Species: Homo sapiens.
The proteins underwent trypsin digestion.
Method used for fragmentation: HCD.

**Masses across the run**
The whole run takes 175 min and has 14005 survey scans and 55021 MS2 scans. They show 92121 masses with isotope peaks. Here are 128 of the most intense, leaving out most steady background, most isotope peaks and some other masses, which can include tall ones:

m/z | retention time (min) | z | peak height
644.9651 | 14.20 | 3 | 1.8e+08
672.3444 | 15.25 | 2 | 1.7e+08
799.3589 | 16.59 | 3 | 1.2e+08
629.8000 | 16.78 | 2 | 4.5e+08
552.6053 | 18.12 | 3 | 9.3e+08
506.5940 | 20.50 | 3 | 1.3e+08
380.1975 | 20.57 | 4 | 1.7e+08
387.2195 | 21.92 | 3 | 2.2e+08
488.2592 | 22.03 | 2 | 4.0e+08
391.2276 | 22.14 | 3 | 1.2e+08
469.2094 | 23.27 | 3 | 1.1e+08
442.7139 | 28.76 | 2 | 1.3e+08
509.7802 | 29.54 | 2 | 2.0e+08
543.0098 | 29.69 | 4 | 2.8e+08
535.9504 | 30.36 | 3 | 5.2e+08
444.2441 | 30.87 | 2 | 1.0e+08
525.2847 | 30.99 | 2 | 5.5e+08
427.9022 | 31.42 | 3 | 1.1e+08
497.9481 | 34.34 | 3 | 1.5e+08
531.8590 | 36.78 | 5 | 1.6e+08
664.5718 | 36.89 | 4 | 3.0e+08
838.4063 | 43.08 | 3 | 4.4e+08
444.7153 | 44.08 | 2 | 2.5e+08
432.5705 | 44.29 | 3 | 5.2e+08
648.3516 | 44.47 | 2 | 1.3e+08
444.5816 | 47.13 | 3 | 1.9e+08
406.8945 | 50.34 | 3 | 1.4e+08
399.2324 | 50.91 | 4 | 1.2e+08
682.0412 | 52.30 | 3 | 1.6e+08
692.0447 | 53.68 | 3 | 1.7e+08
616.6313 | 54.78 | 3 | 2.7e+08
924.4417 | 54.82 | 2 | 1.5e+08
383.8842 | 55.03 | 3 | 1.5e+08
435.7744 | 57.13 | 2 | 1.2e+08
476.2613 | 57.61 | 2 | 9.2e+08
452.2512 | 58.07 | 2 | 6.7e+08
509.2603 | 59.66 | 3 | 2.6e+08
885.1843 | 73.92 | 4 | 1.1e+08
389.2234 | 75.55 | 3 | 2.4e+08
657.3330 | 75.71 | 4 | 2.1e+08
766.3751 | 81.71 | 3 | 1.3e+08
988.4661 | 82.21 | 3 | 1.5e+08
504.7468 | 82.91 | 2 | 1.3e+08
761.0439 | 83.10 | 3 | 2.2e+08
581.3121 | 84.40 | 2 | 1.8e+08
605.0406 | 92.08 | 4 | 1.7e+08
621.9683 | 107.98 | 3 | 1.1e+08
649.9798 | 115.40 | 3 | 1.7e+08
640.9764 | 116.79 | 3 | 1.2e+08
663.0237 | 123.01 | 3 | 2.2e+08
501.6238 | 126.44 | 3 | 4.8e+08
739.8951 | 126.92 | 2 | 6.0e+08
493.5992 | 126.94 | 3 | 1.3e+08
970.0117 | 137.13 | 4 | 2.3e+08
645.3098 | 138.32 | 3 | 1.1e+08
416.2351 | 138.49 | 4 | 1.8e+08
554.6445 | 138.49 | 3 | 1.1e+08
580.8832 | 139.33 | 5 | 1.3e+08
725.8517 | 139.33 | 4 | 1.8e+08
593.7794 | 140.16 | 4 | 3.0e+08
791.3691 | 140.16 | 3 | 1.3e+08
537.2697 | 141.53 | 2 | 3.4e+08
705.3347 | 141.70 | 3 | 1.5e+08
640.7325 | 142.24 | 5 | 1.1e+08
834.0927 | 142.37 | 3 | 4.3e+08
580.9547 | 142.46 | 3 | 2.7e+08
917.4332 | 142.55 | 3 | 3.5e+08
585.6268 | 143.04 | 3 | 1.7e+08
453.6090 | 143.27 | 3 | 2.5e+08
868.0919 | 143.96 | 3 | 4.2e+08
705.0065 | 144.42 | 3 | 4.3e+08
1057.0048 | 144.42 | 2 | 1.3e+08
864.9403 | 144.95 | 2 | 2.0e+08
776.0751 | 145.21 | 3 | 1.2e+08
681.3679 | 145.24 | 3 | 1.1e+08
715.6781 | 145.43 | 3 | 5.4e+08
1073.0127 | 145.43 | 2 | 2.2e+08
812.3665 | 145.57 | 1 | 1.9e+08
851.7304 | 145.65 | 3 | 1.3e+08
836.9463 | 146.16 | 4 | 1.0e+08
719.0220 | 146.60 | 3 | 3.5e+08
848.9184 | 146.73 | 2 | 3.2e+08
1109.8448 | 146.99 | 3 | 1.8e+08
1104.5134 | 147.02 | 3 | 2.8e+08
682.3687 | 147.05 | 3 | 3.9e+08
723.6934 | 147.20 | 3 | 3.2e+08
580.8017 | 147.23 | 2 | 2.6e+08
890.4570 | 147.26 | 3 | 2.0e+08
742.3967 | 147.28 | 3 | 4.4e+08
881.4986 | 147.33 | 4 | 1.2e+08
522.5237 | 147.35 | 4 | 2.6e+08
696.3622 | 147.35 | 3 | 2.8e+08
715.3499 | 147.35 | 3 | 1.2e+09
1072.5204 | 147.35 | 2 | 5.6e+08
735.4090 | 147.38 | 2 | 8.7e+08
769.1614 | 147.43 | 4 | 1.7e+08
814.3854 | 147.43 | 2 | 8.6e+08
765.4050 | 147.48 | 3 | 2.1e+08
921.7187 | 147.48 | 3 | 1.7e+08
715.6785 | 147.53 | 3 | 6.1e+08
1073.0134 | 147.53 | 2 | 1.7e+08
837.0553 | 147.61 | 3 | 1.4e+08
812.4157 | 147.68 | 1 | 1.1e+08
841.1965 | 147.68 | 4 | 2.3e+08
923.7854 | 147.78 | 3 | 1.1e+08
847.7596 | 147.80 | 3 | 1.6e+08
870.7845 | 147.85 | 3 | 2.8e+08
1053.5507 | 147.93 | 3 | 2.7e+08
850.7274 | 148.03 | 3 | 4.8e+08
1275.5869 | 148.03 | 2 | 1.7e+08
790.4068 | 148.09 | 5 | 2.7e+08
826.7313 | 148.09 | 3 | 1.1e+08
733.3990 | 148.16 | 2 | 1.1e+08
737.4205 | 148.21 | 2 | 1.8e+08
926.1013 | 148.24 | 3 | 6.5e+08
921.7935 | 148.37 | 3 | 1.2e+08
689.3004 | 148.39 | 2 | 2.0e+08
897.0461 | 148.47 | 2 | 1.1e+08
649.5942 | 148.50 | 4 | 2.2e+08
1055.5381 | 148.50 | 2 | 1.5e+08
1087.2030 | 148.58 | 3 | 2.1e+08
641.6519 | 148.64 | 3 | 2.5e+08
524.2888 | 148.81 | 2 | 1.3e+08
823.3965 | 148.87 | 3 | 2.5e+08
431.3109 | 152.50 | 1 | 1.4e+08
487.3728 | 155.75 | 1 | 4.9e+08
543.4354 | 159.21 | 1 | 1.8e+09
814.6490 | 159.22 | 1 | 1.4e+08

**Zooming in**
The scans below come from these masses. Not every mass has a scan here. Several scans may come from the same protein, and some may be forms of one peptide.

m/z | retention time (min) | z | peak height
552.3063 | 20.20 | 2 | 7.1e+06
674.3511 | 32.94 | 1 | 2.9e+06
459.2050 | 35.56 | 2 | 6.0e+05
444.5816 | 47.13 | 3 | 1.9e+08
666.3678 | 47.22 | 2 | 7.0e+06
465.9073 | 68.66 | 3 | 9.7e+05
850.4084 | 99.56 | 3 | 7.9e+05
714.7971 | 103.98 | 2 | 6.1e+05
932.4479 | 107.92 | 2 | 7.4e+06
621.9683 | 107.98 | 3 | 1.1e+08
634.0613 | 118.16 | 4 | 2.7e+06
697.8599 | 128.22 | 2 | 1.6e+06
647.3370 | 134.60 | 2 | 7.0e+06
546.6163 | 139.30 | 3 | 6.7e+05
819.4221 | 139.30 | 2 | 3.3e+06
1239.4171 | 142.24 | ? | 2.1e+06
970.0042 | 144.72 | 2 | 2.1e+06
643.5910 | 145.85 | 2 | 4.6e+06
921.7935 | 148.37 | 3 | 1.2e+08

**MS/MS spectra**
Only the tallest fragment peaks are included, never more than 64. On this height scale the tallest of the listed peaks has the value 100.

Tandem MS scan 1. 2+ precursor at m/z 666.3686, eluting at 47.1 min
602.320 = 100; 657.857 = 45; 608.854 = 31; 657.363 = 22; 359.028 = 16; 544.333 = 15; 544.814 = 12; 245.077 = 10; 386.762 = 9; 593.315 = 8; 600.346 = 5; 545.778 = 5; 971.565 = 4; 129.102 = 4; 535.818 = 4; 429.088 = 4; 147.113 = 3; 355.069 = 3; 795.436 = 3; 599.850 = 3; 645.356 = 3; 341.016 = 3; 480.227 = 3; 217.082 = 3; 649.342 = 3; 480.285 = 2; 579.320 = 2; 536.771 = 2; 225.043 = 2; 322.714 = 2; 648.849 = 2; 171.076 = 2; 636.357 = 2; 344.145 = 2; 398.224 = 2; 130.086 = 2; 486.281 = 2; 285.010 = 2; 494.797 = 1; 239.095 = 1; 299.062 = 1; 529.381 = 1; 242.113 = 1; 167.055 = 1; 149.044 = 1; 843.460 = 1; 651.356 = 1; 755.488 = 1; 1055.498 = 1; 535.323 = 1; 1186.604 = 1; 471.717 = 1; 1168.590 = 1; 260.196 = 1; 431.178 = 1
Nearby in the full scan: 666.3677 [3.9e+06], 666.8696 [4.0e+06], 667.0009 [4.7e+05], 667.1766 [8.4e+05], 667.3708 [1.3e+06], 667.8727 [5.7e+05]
Ion assignments: y1 +K at 147.113; y2 +L at 260.196; y4 +RL at 529.381; y6++ +SR at 386.762; y8++ +SE at 494.797; y9++ +V at 544.333; y10++ +E at 608.854; b2 +DE at 245.077; b3 +V at 344.145; b4 +S at 431.178; b8++ at 480.227; b9++ +L at 536.771; b10++ +L at 593.315; y1-H2O at 129.102; y1-NH3 at 130.086; y6-NH3 at 755.488; y8-NH3 at 971.565; y8-NH3++ at 486.281; y9-H2O++ at 535.323; y9-NH3++ at 535.818; y10-H2O++ at 599.850; y10-NH3++ at 600.346; b8-NH3++ at 471.717; b9-NH3 at 1055.498; b10-NH3 at 1168.590; a2 at 217.082; precursor-H2O++ at 657.363; precursor-NH3++ at 657.857
Candidate: DEVSESRRLLK (confidence 99%)
Source protein: Neurofilament light polypeptide (NEFL, P07196)

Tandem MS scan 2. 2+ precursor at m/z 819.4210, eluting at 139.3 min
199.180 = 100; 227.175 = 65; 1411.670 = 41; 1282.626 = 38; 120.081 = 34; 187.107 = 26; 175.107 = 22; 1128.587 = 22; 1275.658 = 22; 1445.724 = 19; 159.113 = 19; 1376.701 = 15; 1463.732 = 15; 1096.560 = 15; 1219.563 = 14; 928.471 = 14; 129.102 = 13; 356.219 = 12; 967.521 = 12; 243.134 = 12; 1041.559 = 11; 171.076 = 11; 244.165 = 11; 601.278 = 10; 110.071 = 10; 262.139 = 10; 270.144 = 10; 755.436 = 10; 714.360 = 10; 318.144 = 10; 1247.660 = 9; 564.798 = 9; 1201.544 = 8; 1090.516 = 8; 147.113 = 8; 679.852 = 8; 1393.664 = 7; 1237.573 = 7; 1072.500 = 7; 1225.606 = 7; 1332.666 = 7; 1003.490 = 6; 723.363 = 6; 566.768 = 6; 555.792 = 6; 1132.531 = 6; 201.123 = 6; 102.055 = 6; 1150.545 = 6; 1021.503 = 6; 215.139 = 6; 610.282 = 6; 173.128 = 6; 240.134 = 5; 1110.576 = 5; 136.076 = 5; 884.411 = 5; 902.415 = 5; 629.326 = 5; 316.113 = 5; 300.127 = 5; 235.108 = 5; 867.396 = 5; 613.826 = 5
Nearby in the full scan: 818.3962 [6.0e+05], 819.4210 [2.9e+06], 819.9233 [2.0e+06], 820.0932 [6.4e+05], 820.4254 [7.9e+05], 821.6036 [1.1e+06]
Ion assignments: y2 +VG at 175.107; y3 +S at 262.139; y9 at 967.521; y10 +E at 1096.560; y11 +E at 1225.606; y12 +G at 1282.626; y13 +E at 1411.670; b2 +LL at 227.175; b3 +E at 356.219; b8 at 928.471; b9 +L at 1041.559; b10 +S at 1128.587; b10++ at 564.798; b11 +F at 1275.658; b12 +T at 1376.701; b13 +S at 1463.732; y13-H2O at 1393.664; b10-H2O at 1110.576; b10-H2O++ at 555.792; b11-H2O++ at 629.326; b12-H2O++ at 679.852; b13-H2O at 1445.724; b13-H2O++ at 723.363; a2 at 199.180; a11 at 1247.660; int(SV-CO) at 159.113; int(LS-CO) at 173.128; int(SV) at 187.107; int(LS) at 201.123; int(LE-CO) at 215.139; int(SF) at 235.108; int(LE) at 243.134; int(EGE) at 316.113; immonium E at 102.055; immonium F at 120.081
Candidate: LLEGEETRLSFTSVG (confidence 99%)
Source protein: Neurofilament light polypeptide (NEFL, P07196)

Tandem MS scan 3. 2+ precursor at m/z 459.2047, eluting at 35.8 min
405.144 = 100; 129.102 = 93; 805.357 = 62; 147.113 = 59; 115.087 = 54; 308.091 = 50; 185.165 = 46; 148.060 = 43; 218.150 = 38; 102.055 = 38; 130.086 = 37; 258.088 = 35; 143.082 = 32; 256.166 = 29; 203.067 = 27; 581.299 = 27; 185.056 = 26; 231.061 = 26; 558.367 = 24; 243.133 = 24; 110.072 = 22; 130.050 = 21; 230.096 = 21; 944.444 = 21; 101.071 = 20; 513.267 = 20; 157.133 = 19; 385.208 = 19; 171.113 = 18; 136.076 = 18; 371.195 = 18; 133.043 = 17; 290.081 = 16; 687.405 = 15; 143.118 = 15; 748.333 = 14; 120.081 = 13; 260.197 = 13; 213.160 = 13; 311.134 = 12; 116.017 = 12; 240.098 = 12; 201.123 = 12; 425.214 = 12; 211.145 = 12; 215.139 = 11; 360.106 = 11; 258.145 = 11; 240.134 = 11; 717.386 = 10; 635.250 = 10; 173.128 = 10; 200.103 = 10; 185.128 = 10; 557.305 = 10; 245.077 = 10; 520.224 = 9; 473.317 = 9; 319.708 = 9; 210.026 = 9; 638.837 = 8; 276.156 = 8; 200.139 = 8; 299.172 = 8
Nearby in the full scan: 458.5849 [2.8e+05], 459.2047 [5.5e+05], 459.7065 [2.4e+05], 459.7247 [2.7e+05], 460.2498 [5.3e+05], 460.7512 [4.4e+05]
Ion assignments: y1 +E at 148.060; y2 +C[+57.0215] at 308.091; y3 +P at 405.144; b2 +AA at 143.082; b3 +L at 256.166; b4 +E at 385.208; b5 +Q at 513.267; y1-H2O at 130.050; y2-H2O at 290.081; a2 at 115.087; int(LEQ) at 371.195; immonium Q at 101.071; immonium E at 102.055; immonium C(cam) at 133.043
Candidate: AALEQPC[+57.0215]E (confidence 99%)
Source protein: Complexin-2 (CPLX2, Q6PUV4)

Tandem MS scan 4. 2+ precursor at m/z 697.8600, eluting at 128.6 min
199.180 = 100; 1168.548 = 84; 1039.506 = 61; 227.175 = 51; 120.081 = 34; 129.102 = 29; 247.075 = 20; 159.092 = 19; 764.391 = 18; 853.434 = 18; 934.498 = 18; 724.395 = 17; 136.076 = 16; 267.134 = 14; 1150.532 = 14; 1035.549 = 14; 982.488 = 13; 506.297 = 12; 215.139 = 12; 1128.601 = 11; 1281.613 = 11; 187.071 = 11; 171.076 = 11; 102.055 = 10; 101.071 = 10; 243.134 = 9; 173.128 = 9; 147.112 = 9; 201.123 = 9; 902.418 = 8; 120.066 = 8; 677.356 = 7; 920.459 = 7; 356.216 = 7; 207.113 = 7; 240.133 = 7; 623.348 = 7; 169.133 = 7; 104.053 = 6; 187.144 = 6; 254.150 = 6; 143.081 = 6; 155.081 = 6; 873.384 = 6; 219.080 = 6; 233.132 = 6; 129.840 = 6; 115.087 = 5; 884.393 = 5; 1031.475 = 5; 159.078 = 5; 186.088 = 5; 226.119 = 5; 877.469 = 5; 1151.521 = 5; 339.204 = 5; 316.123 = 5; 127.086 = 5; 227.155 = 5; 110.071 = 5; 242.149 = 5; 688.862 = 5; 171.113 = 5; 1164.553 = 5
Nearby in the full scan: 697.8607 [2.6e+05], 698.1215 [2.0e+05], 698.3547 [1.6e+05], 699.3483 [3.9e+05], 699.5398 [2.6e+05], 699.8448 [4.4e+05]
Relative to scan 2, the neutral mass is about 243.12 Da lighter. Shared peaks include that scan's b2, b3 and b10. Shifted by that mass: scan 2's y9 to 724.395 (y6 here), y10 to 853.434 (y7 here), y11 to 982.488 (y8 here), y12 to 1039.506 (y9 here), y13 to 1168.548 (y10 here).
Ion assignments: y1 +T at 120.066; y2 +F at 267.134; y5 +RLS at 623.348; y6 +T at 724.395; y7 +E at 853.434; y8 +E at 982.488; y9 +G at 1039.506; y10 +E at 1168.548; y11 +L at 1281.613; b2 +LL at 227.175; b3 +E at 356.216; b10 at 1128.601; y1-H2O at 102.055; y10-H2O at 1150.532; y10-NH3 at 1151.521; a2 at 199.180; precursor-H2O++ at 688.862; int(EG-CO) at 159.078; int(LS-CO) at 173.128; int(EG) at 187.071; int(LS) at 201.123; int(LE-CO) at 215.139; int(LE) at 243.134; immonium F at 120.081
Candidate: LLEGEETRLSFT (confidence 99%)
Source protein: Neurofilament light polypeptide (NEFL, P07196)

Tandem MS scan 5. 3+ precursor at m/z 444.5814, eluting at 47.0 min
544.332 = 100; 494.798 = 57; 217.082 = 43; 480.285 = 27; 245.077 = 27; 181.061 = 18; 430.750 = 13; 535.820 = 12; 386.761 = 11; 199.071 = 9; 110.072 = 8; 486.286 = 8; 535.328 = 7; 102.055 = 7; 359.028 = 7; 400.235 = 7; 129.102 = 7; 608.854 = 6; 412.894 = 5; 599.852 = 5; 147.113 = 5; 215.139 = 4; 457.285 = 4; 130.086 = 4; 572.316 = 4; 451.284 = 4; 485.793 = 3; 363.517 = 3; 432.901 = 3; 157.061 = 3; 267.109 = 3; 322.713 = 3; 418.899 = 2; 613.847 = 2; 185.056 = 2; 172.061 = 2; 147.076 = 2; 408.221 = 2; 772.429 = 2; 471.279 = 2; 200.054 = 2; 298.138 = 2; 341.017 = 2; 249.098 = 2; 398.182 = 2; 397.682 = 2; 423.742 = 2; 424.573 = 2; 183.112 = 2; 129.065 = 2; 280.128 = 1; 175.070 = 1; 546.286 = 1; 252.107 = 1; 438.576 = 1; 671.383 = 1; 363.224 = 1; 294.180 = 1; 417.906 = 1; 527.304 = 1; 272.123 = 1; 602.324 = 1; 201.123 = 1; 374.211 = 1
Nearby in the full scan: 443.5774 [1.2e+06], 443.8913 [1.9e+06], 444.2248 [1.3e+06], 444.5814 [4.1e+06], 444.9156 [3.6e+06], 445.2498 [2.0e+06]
Same neutral mass as scan 1, in a different charge state and at about the same time. The peaks in common include scan 1's b2, y1, y6++, y8++, y9++ and y10++.
Ion assignments: y1 +K at 147.113; y6++ at 386.761; y7++ +E at 451.284; y8++ +S at 494.798; y9++ +V at 544.332; y9+++ at 363.224; y10++ +E at 608.854; b2 +DE at 245.077; y1-H2O at 129.102; y1-NH3 at 130.086; y8-H2O++ at 485.793; y8-NH3++ at 486.286; y9-H2O++ at 535.328; y9-NH3++ at 535.820; y10-H2O++ at 599.852; a2 at 217.082; precursor-H2O+++ at 438.576; immonium E at 102.055
Candidate: DEVSESRRLLK (confidence 99%)
Source protein: Neurofilament light polypeptide (NEFL, P07196)

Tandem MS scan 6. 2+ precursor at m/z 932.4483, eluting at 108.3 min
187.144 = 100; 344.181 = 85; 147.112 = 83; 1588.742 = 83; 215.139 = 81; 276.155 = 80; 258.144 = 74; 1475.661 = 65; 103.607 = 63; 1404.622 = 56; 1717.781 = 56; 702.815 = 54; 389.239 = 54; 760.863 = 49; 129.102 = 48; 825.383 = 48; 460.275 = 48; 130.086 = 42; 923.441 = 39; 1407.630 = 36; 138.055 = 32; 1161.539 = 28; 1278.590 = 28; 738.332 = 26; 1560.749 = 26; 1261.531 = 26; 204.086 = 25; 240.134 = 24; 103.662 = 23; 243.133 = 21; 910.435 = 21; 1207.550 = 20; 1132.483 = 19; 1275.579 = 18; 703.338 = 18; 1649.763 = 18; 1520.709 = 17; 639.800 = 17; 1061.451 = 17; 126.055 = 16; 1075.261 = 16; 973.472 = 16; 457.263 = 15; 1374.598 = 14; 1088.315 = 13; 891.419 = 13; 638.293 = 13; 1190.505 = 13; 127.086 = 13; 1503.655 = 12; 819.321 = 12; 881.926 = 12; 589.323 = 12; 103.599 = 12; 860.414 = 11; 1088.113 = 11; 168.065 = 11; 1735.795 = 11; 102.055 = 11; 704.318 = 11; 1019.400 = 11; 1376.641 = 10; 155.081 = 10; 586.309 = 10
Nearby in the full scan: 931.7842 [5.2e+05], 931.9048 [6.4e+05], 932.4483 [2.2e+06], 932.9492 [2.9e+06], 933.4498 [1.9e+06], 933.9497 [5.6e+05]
Ion assignments: y1 +K at 147.112; y2 +E at 276.155; y3 +L at 389.239; y4 +A at 460.275; y5 +E at 589.323; y8 +GMN at 891.419; y10 +C[+57.0215]R at 1207.550; y11 +A at 1278.590; y11++ at 639.800; y12 +E at 1407.630; y12++ at 704.318; y13 +I at 1520.709; y13++ at 760.863; y14 +E at 1649.763; y14++ at 825.383; y15++ +L at 881.926; b2 +TL at 215.139; b3 +E at 344.181; b4 +I at 457.263; b5 +E at 586.309; b8 +AC[+57.0215]R at 973.472; b10 +GM at 1161.539; b11 +N at 1275.579; b11++ at 638.293; b12 +E at 1404.622; b12++ at 702.815; b13 +A at 1475.661; b13++ at 738.332; b14 +L at 1588.742; b15 +E at 1717.781; y1-H2O at 129.102; y1-NH3 at 130.086; y2-H2O at 258.144; a2 at 187.144; a14 at 1560.749; precursor-H2O++ at 923.441; int(LE) at 243.133; immonium E at 102.055
Candidate: TLEIEAC[+57.0215]RGMNEALEK (confidence 99%)
Source protein: Neurofilament light polypeptide (NEFL, P07196)

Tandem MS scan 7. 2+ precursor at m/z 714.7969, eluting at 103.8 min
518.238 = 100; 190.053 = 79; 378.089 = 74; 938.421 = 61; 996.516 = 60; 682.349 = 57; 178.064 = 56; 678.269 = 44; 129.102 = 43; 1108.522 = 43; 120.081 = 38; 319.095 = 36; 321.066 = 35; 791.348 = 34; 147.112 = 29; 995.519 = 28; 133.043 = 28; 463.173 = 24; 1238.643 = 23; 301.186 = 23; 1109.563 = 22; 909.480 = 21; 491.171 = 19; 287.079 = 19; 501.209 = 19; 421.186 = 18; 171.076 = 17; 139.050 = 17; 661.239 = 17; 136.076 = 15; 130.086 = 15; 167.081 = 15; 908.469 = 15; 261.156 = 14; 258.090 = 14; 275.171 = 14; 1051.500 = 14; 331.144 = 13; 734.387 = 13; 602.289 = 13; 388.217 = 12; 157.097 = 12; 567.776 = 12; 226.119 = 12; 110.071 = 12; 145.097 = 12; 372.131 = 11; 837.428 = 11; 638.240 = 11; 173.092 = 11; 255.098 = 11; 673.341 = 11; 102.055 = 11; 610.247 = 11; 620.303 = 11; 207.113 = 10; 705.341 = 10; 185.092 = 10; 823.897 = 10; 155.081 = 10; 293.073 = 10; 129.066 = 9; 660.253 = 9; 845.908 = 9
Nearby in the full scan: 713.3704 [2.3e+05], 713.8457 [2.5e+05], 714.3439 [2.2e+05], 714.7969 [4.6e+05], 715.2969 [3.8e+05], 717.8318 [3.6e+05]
Ion assignments: y1 +K at 147.112; y2 +N at 261.156; y3 +C[+57.0215] at 421.186; y4 +P at 518.238; y5 +C[+57.0215] at 678.269; y6 +I at 791.348; y7 +F at 938.421; y8 +L at 1051.500; y9 +G at 1108.522; b2 +C[+57.0215]C[+57.0215] at 321.066; b3 +G at 378.089; b4 +L at 491.171; b5 +F at 638.240; y1-H2O at 129.102; y1-NH3 at 130.086; y4-NH3 at 501.209; y5-NH3 at 661.239; a1 at 133.043; a2 at 293.073; a5 at 610.247; int(C[+57.0215]P) at 258.090; int(C[+57.0215]GL) at 331.144; int(PC[+57.0215]N) at 372.131; immonium F at 120.081
Candidate: C[+57.0215]C[+57.0215]GLFIC[+57.0215]PC[+57.0215]NK (confidence 99%)
Source protein: a variant or close relative of Synaptosomal-associated protein 25 (SNAP25, P60880)

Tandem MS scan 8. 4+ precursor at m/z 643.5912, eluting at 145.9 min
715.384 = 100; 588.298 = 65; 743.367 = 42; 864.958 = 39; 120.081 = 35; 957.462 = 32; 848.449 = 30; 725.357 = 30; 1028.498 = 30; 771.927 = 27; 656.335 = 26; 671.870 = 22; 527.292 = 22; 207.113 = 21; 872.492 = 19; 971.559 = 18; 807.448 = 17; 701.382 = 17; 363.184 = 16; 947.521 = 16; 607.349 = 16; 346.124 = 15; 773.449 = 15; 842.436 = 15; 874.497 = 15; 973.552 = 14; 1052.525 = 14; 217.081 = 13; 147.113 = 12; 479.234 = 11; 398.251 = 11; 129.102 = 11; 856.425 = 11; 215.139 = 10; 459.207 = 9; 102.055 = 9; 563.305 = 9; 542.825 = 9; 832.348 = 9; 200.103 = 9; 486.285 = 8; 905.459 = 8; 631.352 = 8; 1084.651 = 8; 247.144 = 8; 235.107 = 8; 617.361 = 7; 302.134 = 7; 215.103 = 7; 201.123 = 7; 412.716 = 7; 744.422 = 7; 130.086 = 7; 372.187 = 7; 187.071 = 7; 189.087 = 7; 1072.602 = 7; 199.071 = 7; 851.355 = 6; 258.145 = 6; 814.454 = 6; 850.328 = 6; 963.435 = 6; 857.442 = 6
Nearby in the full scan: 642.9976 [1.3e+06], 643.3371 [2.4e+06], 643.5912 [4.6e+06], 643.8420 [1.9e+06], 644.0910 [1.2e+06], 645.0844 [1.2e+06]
Ion assignments: y1 +K at 147.113; y5 at 631.352; y7 +QL at 872.492; y8 +V at 971.559; y8++ at 486.285; y9 +L at 1084.651; y9++ at 542.825; y10++ +E at 607.349; y11++ +E at 671.870; y12++ +S at 715.384; y13++ +L at 771.927; y14++ +A at 807.448; y15++ +D at 864.958; b3 +RQL at 398.251; b4 +E at 527.292; b5 +E at 656.335; b6 +S at 743.367; b6++ at 372.187; b7 +V at 842.436; b8 +D at 957.462; b8++ at 479.234; b9 +A at 1028.498; y1-H2O at 129.102; y1-NH3 at 130.086; y2-H2O at 258.145; b6-H2O at 725.357; b6-H2O++ at 363.184; b7-H2O++ at 412.716; int(DA) at 187.071; int(ES-CO) at 189.087; int(ES-H2O) at 199.071; int(AQ) at 200.103; int(LS) at 201.123; int(VD) at 215.103; int(ES) at 217.081; int(SVD) at 302.134; int(EES) at 346.124; int(LEES) at 459.207; immonium E at 102.055
Candidate: RQLEESVDALSEELVQLRAQEK picked at isotope +1 (confidence 99%)
Source protein: Kinesin-1 heavy chain (KIF5B, P33176)

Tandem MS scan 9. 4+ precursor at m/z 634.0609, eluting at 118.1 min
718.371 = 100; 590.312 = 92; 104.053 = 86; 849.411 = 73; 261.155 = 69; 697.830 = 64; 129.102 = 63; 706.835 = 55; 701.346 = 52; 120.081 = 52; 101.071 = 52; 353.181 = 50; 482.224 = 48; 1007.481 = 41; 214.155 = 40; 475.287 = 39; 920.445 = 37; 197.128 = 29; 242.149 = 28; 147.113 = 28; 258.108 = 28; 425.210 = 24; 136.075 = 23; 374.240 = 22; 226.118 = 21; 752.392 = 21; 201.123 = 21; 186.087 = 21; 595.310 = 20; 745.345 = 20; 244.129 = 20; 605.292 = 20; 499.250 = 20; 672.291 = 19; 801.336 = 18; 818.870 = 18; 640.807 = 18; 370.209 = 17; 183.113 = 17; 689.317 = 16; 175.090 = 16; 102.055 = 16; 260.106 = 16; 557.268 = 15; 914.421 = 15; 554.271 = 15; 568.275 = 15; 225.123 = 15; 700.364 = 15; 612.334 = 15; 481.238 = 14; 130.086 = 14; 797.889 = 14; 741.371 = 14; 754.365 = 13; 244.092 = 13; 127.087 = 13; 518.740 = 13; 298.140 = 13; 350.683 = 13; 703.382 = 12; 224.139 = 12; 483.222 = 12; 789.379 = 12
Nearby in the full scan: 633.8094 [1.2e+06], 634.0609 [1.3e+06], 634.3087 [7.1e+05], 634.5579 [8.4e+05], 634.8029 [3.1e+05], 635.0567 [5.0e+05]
Ion assignments: y1 +K at 147.113; y2 +N at 261.155; y3 +I at 374.240; y4 +T at 475.287; y5 +D at 590.312; y6 +Q at 718.371; y7 +M at 849.411; y7++ at 425.210; y8 +A at 920.445; y9 +S at 1007.481; b2 +QL at 242.149; b3 +Q at 370.209; b4 +E at 499.250; b5 +L at 612.334; b6 +E at 741.371; b12++ at 706.835; y1-H2O at 129.102; y1-NH3 at 130.086; y2-NH3 at 244.129; y6-H2O at 700.364; y6-NH3 at 701.346; y6-H2O++ at 350.683; b2-H2O at 224.139; b2-NH3 at 225.123; b3-NH3 at 353.181; b4-H2O at 481.238; b4-NH3 at 482.224; b5-NH3 at 595.310; b10-NH3++ at 605.292; b11-NH3++ at 640.807; b12-H2O++ at 697.830; b13-H2O++ at 754.365; b14-H2O++ at 797.889; a1 at 101.071; a2 at 214.155; int(IS-H2O) at 183.113; int(NA) at 186.087; int(IS) at 201.123; int(QD) at 244.092; int(QE) at 258.108; int(MQ) at 260.106; immonium E at 102.055; immonium M at 104.053
Candidate: QLQELEDKQNADISAMQDTINK picked at isotope +1 (confidence 99%)
Source protein: Neurofilament light polypeptide (NEFL, P07196)

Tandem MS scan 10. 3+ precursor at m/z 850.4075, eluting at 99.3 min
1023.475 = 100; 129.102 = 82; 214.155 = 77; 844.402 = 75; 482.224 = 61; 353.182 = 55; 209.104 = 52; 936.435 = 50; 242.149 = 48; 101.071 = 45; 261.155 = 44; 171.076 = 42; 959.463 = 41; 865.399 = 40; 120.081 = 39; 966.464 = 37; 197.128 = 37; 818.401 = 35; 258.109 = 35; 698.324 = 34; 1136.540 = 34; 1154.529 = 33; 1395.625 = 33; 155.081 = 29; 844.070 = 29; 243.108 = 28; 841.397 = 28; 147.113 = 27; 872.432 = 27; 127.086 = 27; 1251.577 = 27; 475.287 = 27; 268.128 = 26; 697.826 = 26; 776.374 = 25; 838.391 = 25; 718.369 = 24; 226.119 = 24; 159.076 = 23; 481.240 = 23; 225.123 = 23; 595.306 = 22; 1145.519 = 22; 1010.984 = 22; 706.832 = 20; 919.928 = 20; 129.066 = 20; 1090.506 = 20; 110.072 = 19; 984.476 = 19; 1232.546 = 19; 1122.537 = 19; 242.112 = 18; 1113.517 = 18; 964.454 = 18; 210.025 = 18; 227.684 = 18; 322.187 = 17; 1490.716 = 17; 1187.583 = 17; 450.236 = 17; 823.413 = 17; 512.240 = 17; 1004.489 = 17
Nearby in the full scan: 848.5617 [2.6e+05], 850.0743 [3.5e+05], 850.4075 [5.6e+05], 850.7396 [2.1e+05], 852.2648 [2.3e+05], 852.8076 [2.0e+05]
Ion assignments: y1 +K at 147.113; y2 +N at 261.155; y4 +TI at 475.287; y6 +QD at 718.369; y7 +M[+15.9949] at 865.399; y8 +A at 936.435; y9 +S at 1023.475; y9++ at 512.240; y10 +I at 1136.540; y11 +D at 1251.577; y19++ at 1090.506; y20++ +Q at 1154.529; b2 +QL at 242.149; y1-H2O at 129.102; y11-CH4SO at 1187.583; y20-CH4SO++ at 1122.537; y20-H2O++ at 1145.519; b2-NH3 at 225.123; b3-NH3 at 353.182; b4-H2O at 481.240; b4-NH3 at 482.224; b5-NH3 at 595.306; b7-H2O at 838.391; b12-H2O at 1395.625; b12-H2O++ at 698.324; a1 at 101.071; a2 at 214.155; precursor-H2O+++ at 844.402; int(SA) at 159.076; int(QE) at 258.109
Candidate: QLQELEDKQN[+0.9840]ADISAM[+15.9949]QDTINK (confidence 60%); or QLQELEDKQNADISAM[+15.9949]QDTINK picked at isotope +1 (confidence 25%); or QLQELEDKQ[+0.9840]NADISAM[+15.9949]QDTINK (confidence 10%)
Source protein: Neurofilament light polypeptide (NEFL, P07196)

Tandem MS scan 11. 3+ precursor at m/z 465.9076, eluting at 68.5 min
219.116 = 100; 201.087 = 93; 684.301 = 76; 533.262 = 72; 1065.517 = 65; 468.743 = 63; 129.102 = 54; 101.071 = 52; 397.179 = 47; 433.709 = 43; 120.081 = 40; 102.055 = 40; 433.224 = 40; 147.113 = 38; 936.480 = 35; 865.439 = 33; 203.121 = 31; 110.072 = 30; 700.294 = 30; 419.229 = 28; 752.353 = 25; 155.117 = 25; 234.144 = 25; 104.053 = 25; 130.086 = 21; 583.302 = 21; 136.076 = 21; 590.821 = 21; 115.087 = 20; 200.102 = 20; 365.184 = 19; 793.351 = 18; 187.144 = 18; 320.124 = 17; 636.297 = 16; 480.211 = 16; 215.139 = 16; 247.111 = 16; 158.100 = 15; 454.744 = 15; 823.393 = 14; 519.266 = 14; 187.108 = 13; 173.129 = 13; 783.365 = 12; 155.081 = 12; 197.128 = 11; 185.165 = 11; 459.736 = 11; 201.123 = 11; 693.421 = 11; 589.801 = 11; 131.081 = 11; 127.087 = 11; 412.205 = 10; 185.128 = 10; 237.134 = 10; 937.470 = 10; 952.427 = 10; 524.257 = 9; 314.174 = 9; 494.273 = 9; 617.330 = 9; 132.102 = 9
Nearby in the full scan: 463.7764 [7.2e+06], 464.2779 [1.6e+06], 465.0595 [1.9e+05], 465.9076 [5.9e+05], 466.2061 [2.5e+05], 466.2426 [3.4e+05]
Ion assignments: b4 at 494.273; b6 +EE at 752.353; b7 +I at 865.439; b7++ at 433.224; b8 +A at 936.480; b8++ at 468.743; b9 +E at 1065.517; b9++ at 533.262; b10++ +L at 589.801; y2-H2O at 200.102; y2-NH3 at 201.087; y3-NH3 at 314.174; b8-H2O++ at 459.736; b9-H2O++ at 524.257; immonium Q at 101.071; immonium E at 102.055; immonium H at 110.072
Candidate: KVHEEEIAELQA (confidence 99%)
Source protein: Neurofilament light polypeptide (NEFL, P07196)

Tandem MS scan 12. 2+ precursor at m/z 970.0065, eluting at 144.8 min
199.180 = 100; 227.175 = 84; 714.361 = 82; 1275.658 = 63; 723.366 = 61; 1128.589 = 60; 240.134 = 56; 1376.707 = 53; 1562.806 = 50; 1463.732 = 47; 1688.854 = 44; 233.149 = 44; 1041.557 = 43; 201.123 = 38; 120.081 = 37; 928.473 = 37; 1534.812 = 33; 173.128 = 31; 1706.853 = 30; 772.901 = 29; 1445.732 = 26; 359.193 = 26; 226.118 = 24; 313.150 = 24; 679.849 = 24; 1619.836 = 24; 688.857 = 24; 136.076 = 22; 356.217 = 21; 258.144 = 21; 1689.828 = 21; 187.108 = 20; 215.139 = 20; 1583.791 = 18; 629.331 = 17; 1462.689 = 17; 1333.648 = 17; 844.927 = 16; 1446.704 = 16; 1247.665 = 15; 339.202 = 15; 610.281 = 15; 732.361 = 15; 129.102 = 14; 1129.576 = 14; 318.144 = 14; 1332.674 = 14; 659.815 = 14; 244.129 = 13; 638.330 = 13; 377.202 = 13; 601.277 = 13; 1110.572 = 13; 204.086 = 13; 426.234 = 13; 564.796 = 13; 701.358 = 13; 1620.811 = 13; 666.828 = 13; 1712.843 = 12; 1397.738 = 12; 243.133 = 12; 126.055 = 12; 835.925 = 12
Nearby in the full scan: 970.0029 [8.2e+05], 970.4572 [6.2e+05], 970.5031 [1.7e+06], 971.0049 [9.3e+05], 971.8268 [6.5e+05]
Compared with scan 2, the neutral mass is about 301.17 Da heavier. Shared peaks include that scan's b3, b8, b9, b10, b10++, b11, b12 and b13. Moved by the same mass: scan 2's y10 to 1397.738 (y13 here), y12 to 1583.791 (y15 here), y13 to 1712.843 (y16 here).
Ion assignments: y2 +IT at 233.149; y4 +GS at 377.202; y13 at 1397.738; y15 +GE at 1583.791; y16 +E at 1712.843; b2 +LL at 227.175; b3 +E at 356.217; b8 at 928.473; b9 +L at 1041.557; b10 +S at 1128.589; b10++ at 564.796; b11 +F at 1275.658; b11++ at 638.330; b12 +T at 1376.707; b12++ at 688.857; b13 +S at 1463.732; b14 +V at 1562.806; b15 +G at 1619.836; b16 +S at 1706.853; y2-H2O at 215.139; y4-H2O at 359.193; b10-H2O at 1110.572; b11-H2O++ at 629.331; b12-H2O++ at 679.849; b13-H2O at 1445.732; b13-NH3 at 1446.704; b13-H2O++ at 723.366; b14-H2O++ at 772.901; b16-H2O at 1688.854; b16-NH3 at 1689.828; b16-H2O++ at 844.927; a2 at 199.180; a11 at 1247.665; a14 at 1534.812; int(LS-CO) at 173.128; int(SV) at 187.108; int(LS) at 201.123; int(SVG-H2O) at 226.118; int(GSI-H2O) at 240.134; int(LE) at 243.133; int(SVG) at 244.129; int(GSI) at 258.144; immonium F at 120.081
Candidate: LLEGEETRLSFTSVGSIT (confidence 99%)
Source protein: Neurofilament light polypeptide (NEFL, P07196)

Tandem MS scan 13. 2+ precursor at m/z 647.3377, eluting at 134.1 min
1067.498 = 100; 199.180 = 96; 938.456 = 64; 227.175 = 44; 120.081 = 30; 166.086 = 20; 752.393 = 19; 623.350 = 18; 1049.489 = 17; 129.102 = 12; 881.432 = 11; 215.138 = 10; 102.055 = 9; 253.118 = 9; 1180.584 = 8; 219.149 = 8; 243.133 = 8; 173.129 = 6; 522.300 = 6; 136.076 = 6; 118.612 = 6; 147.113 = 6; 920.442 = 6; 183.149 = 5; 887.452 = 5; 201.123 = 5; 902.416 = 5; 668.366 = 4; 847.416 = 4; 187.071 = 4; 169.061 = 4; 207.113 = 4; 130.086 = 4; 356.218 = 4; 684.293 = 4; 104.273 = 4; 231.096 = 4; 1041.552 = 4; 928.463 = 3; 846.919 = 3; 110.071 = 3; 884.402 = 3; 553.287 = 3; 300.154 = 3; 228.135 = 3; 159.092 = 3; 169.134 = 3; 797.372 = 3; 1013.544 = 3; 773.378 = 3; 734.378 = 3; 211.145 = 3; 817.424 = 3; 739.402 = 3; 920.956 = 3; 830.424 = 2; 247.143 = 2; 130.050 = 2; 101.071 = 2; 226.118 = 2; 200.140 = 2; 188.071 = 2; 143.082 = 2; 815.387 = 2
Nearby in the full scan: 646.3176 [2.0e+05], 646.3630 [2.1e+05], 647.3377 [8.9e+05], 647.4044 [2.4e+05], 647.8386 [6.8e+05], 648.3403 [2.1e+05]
Against scan 4, this peptide measures about 101.04 Da lighter. Recurring here: scan 4's b2 and b3. Shifted by that mass: scan 4's y2 to 166.086 (y1 here), y5 to 522.300 (y4 here), y6 to 623.350 (y5 here), y7 to 752.393 (y6 here), y8 to 881.432 (y7 here).
Ion assignments: y1 +F at 166.086; y2 +S at 253.118; y4 +RL at 522.300; y5 +T at 623.350; y6 +E at 752.393; y7 +E at 881.432; y8 +G at 938.456; y9 +E at 1067.498; y10 +L at 1180.584; b2 +LL at 227.175; b3 +E at 356.218; b9 at 1041.552; y6-H2O at 734.378; y8-H2O at 920.442; y9-H2O at 1049.489; a2 at 199.180; int(EG-H2O) at 169.061; int(LS-CO) at 173.129; int(EG) at 187.071; int(LS) at 201.123; int(LE-CO) at 215.138; int(ET) at 231.096; int(LE) at 243.133; int(LEG) at 300.154; immonium E at 102.055; immonium F at 120.081
Candidate: LLEGEETRLSF (confidence 99%)
Source protein: Neurofilament light polypeptide (NEFL, P07196)

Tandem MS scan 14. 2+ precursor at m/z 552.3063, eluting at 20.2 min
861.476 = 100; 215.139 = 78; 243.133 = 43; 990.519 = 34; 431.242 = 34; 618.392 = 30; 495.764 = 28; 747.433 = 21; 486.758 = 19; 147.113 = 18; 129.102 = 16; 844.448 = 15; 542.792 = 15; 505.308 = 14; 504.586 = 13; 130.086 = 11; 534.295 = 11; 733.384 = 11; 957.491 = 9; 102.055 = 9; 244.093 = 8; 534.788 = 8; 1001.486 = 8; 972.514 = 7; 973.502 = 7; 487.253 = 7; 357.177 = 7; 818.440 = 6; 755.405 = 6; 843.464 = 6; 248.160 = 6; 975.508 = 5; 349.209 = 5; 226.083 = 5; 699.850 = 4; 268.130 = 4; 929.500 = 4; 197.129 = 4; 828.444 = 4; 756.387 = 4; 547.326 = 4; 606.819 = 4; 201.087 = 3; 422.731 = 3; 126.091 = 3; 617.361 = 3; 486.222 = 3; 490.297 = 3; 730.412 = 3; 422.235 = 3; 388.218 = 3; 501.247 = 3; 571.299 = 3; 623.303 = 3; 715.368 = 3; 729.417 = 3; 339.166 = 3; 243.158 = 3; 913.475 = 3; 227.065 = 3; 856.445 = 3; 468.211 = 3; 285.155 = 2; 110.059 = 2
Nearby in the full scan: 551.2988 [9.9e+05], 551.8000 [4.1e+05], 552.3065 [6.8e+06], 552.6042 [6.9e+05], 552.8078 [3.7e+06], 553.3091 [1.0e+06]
Ion assignments: y1 +K at 147.113; y2 +T at 248.160; y3 +T at 349.209; y4 +R at 505.308; y5 +L at 618.392; y6 +E at 747.433; y7 +N at 861.476; y7++ at 431.242; y8 +E at 990.519; y8++ at 495.764; b2 +LE at 243.133; b3 +N at 357.177; b4 +E at 486.222; b6 +LR at 755.405; b7 +T at 856.445; b8 +T at 957.491; y1-H2O at 129.102; y1-NH3 at 130.086; y6-H2O at 729.417; y6-NH3 at 730.412; y7-H2O at 843.464; y7-NH3 at 844.448; y7-H2O++ at 422.235; y7-NH3++ at 422.731; y8-H2O at 972.514; y8-NH3 at 973.502; y8-H2O++ at 486.758; y8-NH3++ at 487.253; b3-H2O at 339.166; b4-H2O at 468.211; a2 at 215.139; a8 at 929.500; int(EN-H2O) at 226.083; int(EN) at 244.093; immonium E at 102.055
Candidate: LENELRTTK (confidence 99%)
Source protein: Neurofilament light polypeptide (NEFL, P07196)

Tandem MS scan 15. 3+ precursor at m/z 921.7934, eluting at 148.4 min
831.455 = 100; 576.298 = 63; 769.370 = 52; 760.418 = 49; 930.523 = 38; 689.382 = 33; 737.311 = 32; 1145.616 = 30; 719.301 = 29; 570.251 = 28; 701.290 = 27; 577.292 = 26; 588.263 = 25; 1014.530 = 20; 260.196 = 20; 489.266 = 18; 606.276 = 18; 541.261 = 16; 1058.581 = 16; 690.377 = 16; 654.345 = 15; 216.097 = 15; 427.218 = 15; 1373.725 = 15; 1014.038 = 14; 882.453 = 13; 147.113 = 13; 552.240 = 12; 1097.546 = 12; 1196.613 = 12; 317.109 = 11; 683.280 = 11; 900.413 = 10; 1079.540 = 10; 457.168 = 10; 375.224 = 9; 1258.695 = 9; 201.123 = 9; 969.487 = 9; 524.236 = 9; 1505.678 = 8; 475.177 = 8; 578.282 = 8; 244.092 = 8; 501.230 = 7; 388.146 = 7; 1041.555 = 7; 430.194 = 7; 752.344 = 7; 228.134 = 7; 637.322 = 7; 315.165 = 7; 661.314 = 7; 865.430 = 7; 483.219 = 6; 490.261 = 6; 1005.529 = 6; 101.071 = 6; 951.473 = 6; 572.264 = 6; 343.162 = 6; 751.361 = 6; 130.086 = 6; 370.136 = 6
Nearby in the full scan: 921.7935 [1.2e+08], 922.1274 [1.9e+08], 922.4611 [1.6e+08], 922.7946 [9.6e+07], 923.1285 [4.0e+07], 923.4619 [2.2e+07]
Ion assignments: y1 +K at 147.113; y2 +L at 260.196; y3 +D at 375.224; y4 +N at 489.266; y5 +S at 576.298; y6 +I at 689.382; y7 +A at 760.418; y8 +A at 831.455; y9 +V at 930.523; y10 +Q at 1058.581; y11 +S at 1145.616; y12 +L at 1258.695; y13 +D at 1373.725; y19++ at 1014.038; b7 at 606.276; b8 +M at 737.311; b15 at 1505.678; y1-NH3 at 130.086; y10-NH3 at 1041.555; y19-NH3++ at 1005.529; b3-H2O at 244.092; b5-H2O at 388.146; b6-H2O at 475.177; b7-H2O at 588.263; b8-H2O at 719.301; int(SL) at 201.123; int(SQ) at 216.097; int(NL) at 228.134; int(SQV) at 315.165; int(SND) at 317.109; int(NLD) at 343.162; int(PSLE) at 427.218; int(ISND) at 430.194; int(PSLEN) at 541.261; int(PSLENL) at 654.345; immonium Q at 101.071
Candidate: SSSSGSLMPSLENLDLSQVAAISNDLK (confidence 99%)
Source protein: Neurofilament light polypeptide (NEFL, P07196)

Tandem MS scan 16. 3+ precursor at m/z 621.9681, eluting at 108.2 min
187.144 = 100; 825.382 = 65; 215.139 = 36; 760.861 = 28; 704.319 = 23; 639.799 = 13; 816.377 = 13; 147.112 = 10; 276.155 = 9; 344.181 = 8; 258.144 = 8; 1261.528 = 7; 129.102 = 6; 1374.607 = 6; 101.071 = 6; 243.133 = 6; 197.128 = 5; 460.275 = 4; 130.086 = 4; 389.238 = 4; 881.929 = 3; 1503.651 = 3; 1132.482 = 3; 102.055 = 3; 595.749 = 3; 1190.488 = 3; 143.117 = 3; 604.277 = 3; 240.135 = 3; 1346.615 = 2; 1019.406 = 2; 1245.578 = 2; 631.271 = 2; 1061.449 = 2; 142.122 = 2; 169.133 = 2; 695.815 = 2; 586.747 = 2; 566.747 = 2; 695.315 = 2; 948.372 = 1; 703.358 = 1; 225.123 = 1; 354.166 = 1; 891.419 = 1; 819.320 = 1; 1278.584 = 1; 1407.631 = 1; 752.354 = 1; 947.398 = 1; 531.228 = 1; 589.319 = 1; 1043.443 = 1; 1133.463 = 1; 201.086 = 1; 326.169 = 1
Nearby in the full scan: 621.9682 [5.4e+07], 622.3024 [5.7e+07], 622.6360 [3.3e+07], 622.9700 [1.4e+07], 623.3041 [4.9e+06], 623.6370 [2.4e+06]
Same neutral mass as scan 6, in a different charge state and at about the same time. Recurring here: that scan's y8, y11, y11++, y12, y12++, y13++, y14++ and y15++.
Ion assignments: y1 +K at 147.112; y2 +E at 276.155; y3 +L at 389.238; y4 +A at 460.275; y5 +E at 589.319; y6 +N at 703.358; y8 +GM at 891.419; y10++ +C[+57.0215]R at 604.277; y11 +A at 1278.584; y11++ at 639.799; y12 +E at 1407.631; y12++ at 704.319; y13++ +I at 760.861; y14++ +E at 825.382; y15++ +L at 881.929; b2 +TL at 215.139; b3 +E at 344.181; y1-H2O at 129.102; y1-NH3 at 130.086; y2-H2O at 258.144; y12-H2O++ at 695.315; y13-NH3++ at 752.354; b2-H2O at 197.128; b3-H2O at 326.169; a2 at 187.144; int(EA) at 201.086; int(LE-H2O) at 225.123; int(LE) at 243.133; immonium E at 102.055; y12-H2O++ M+1 at 695.815
Candidate: TLEIEAC[+57.0215]RGMNEALEK (confidence 99%)
Source protein: Neurofilament light polypeptide (NEFL, P07196)

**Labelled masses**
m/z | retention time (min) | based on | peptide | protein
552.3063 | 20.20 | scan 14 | LENELRTTK | NEFL
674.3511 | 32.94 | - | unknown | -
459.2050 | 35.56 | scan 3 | AALEQPC[+57.0215]E | CPLX2
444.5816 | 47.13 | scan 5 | DEVSESRRLLK | NEFL
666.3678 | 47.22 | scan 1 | DEVSESRRLLK | NEFL
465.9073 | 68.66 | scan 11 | KVHEEEIAELQA | NEFL
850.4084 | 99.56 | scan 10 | QLQELEDKQN[+0.9840]ADISAM[+15.9949]QDTINK (modification uncertain) | NEFL
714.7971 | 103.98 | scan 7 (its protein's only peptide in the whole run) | C[+57.0215]C[+57.0215]GLFIC[+57.0215]PC[+57.0215]NK | a variant or close relative of SNAP25 (rests on one peptide)
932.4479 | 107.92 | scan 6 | TLEIEAC[+57.0215]RGMNEALEK | NEFL
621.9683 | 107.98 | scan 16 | TLEIEAC[+57.0215]RGMNEALEK | NEFL
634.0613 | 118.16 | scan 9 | QLQELEDKQNADISAMQDTINK picked at isotope +1 | NEFL
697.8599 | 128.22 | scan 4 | LLEGEETRLSFT | NEFL
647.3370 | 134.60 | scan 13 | LLEGEETRLSF | NEFL
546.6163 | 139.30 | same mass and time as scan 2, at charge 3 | LLEGEETRLSFTSVG | NEFL
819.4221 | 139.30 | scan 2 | LLEGEETRLSFTSVG | NEFL
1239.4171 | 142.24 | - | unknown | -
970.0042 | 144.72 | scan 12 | LLEGEETRLSFTSVGSIT | NEFL
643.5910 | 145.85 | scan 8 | RQLEESVDALSEELVQLRAQEK picked at isotope +1 | KIF5B
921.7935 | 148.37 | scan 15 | SSSSGSLMPSLENLDLSQVAAISNDLK | NEFL

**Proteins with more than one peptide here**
- Scans 1, 2, 4, 5, 6, 9, 10, 11, 12, 13, 14, 15 and 16: 10 peptides of Neurofilament light polypeptide (NEFL, P07196). These scans cover residues 58-84, 225-236, 303-313, 316-362 and 392-409 of its 543 residues.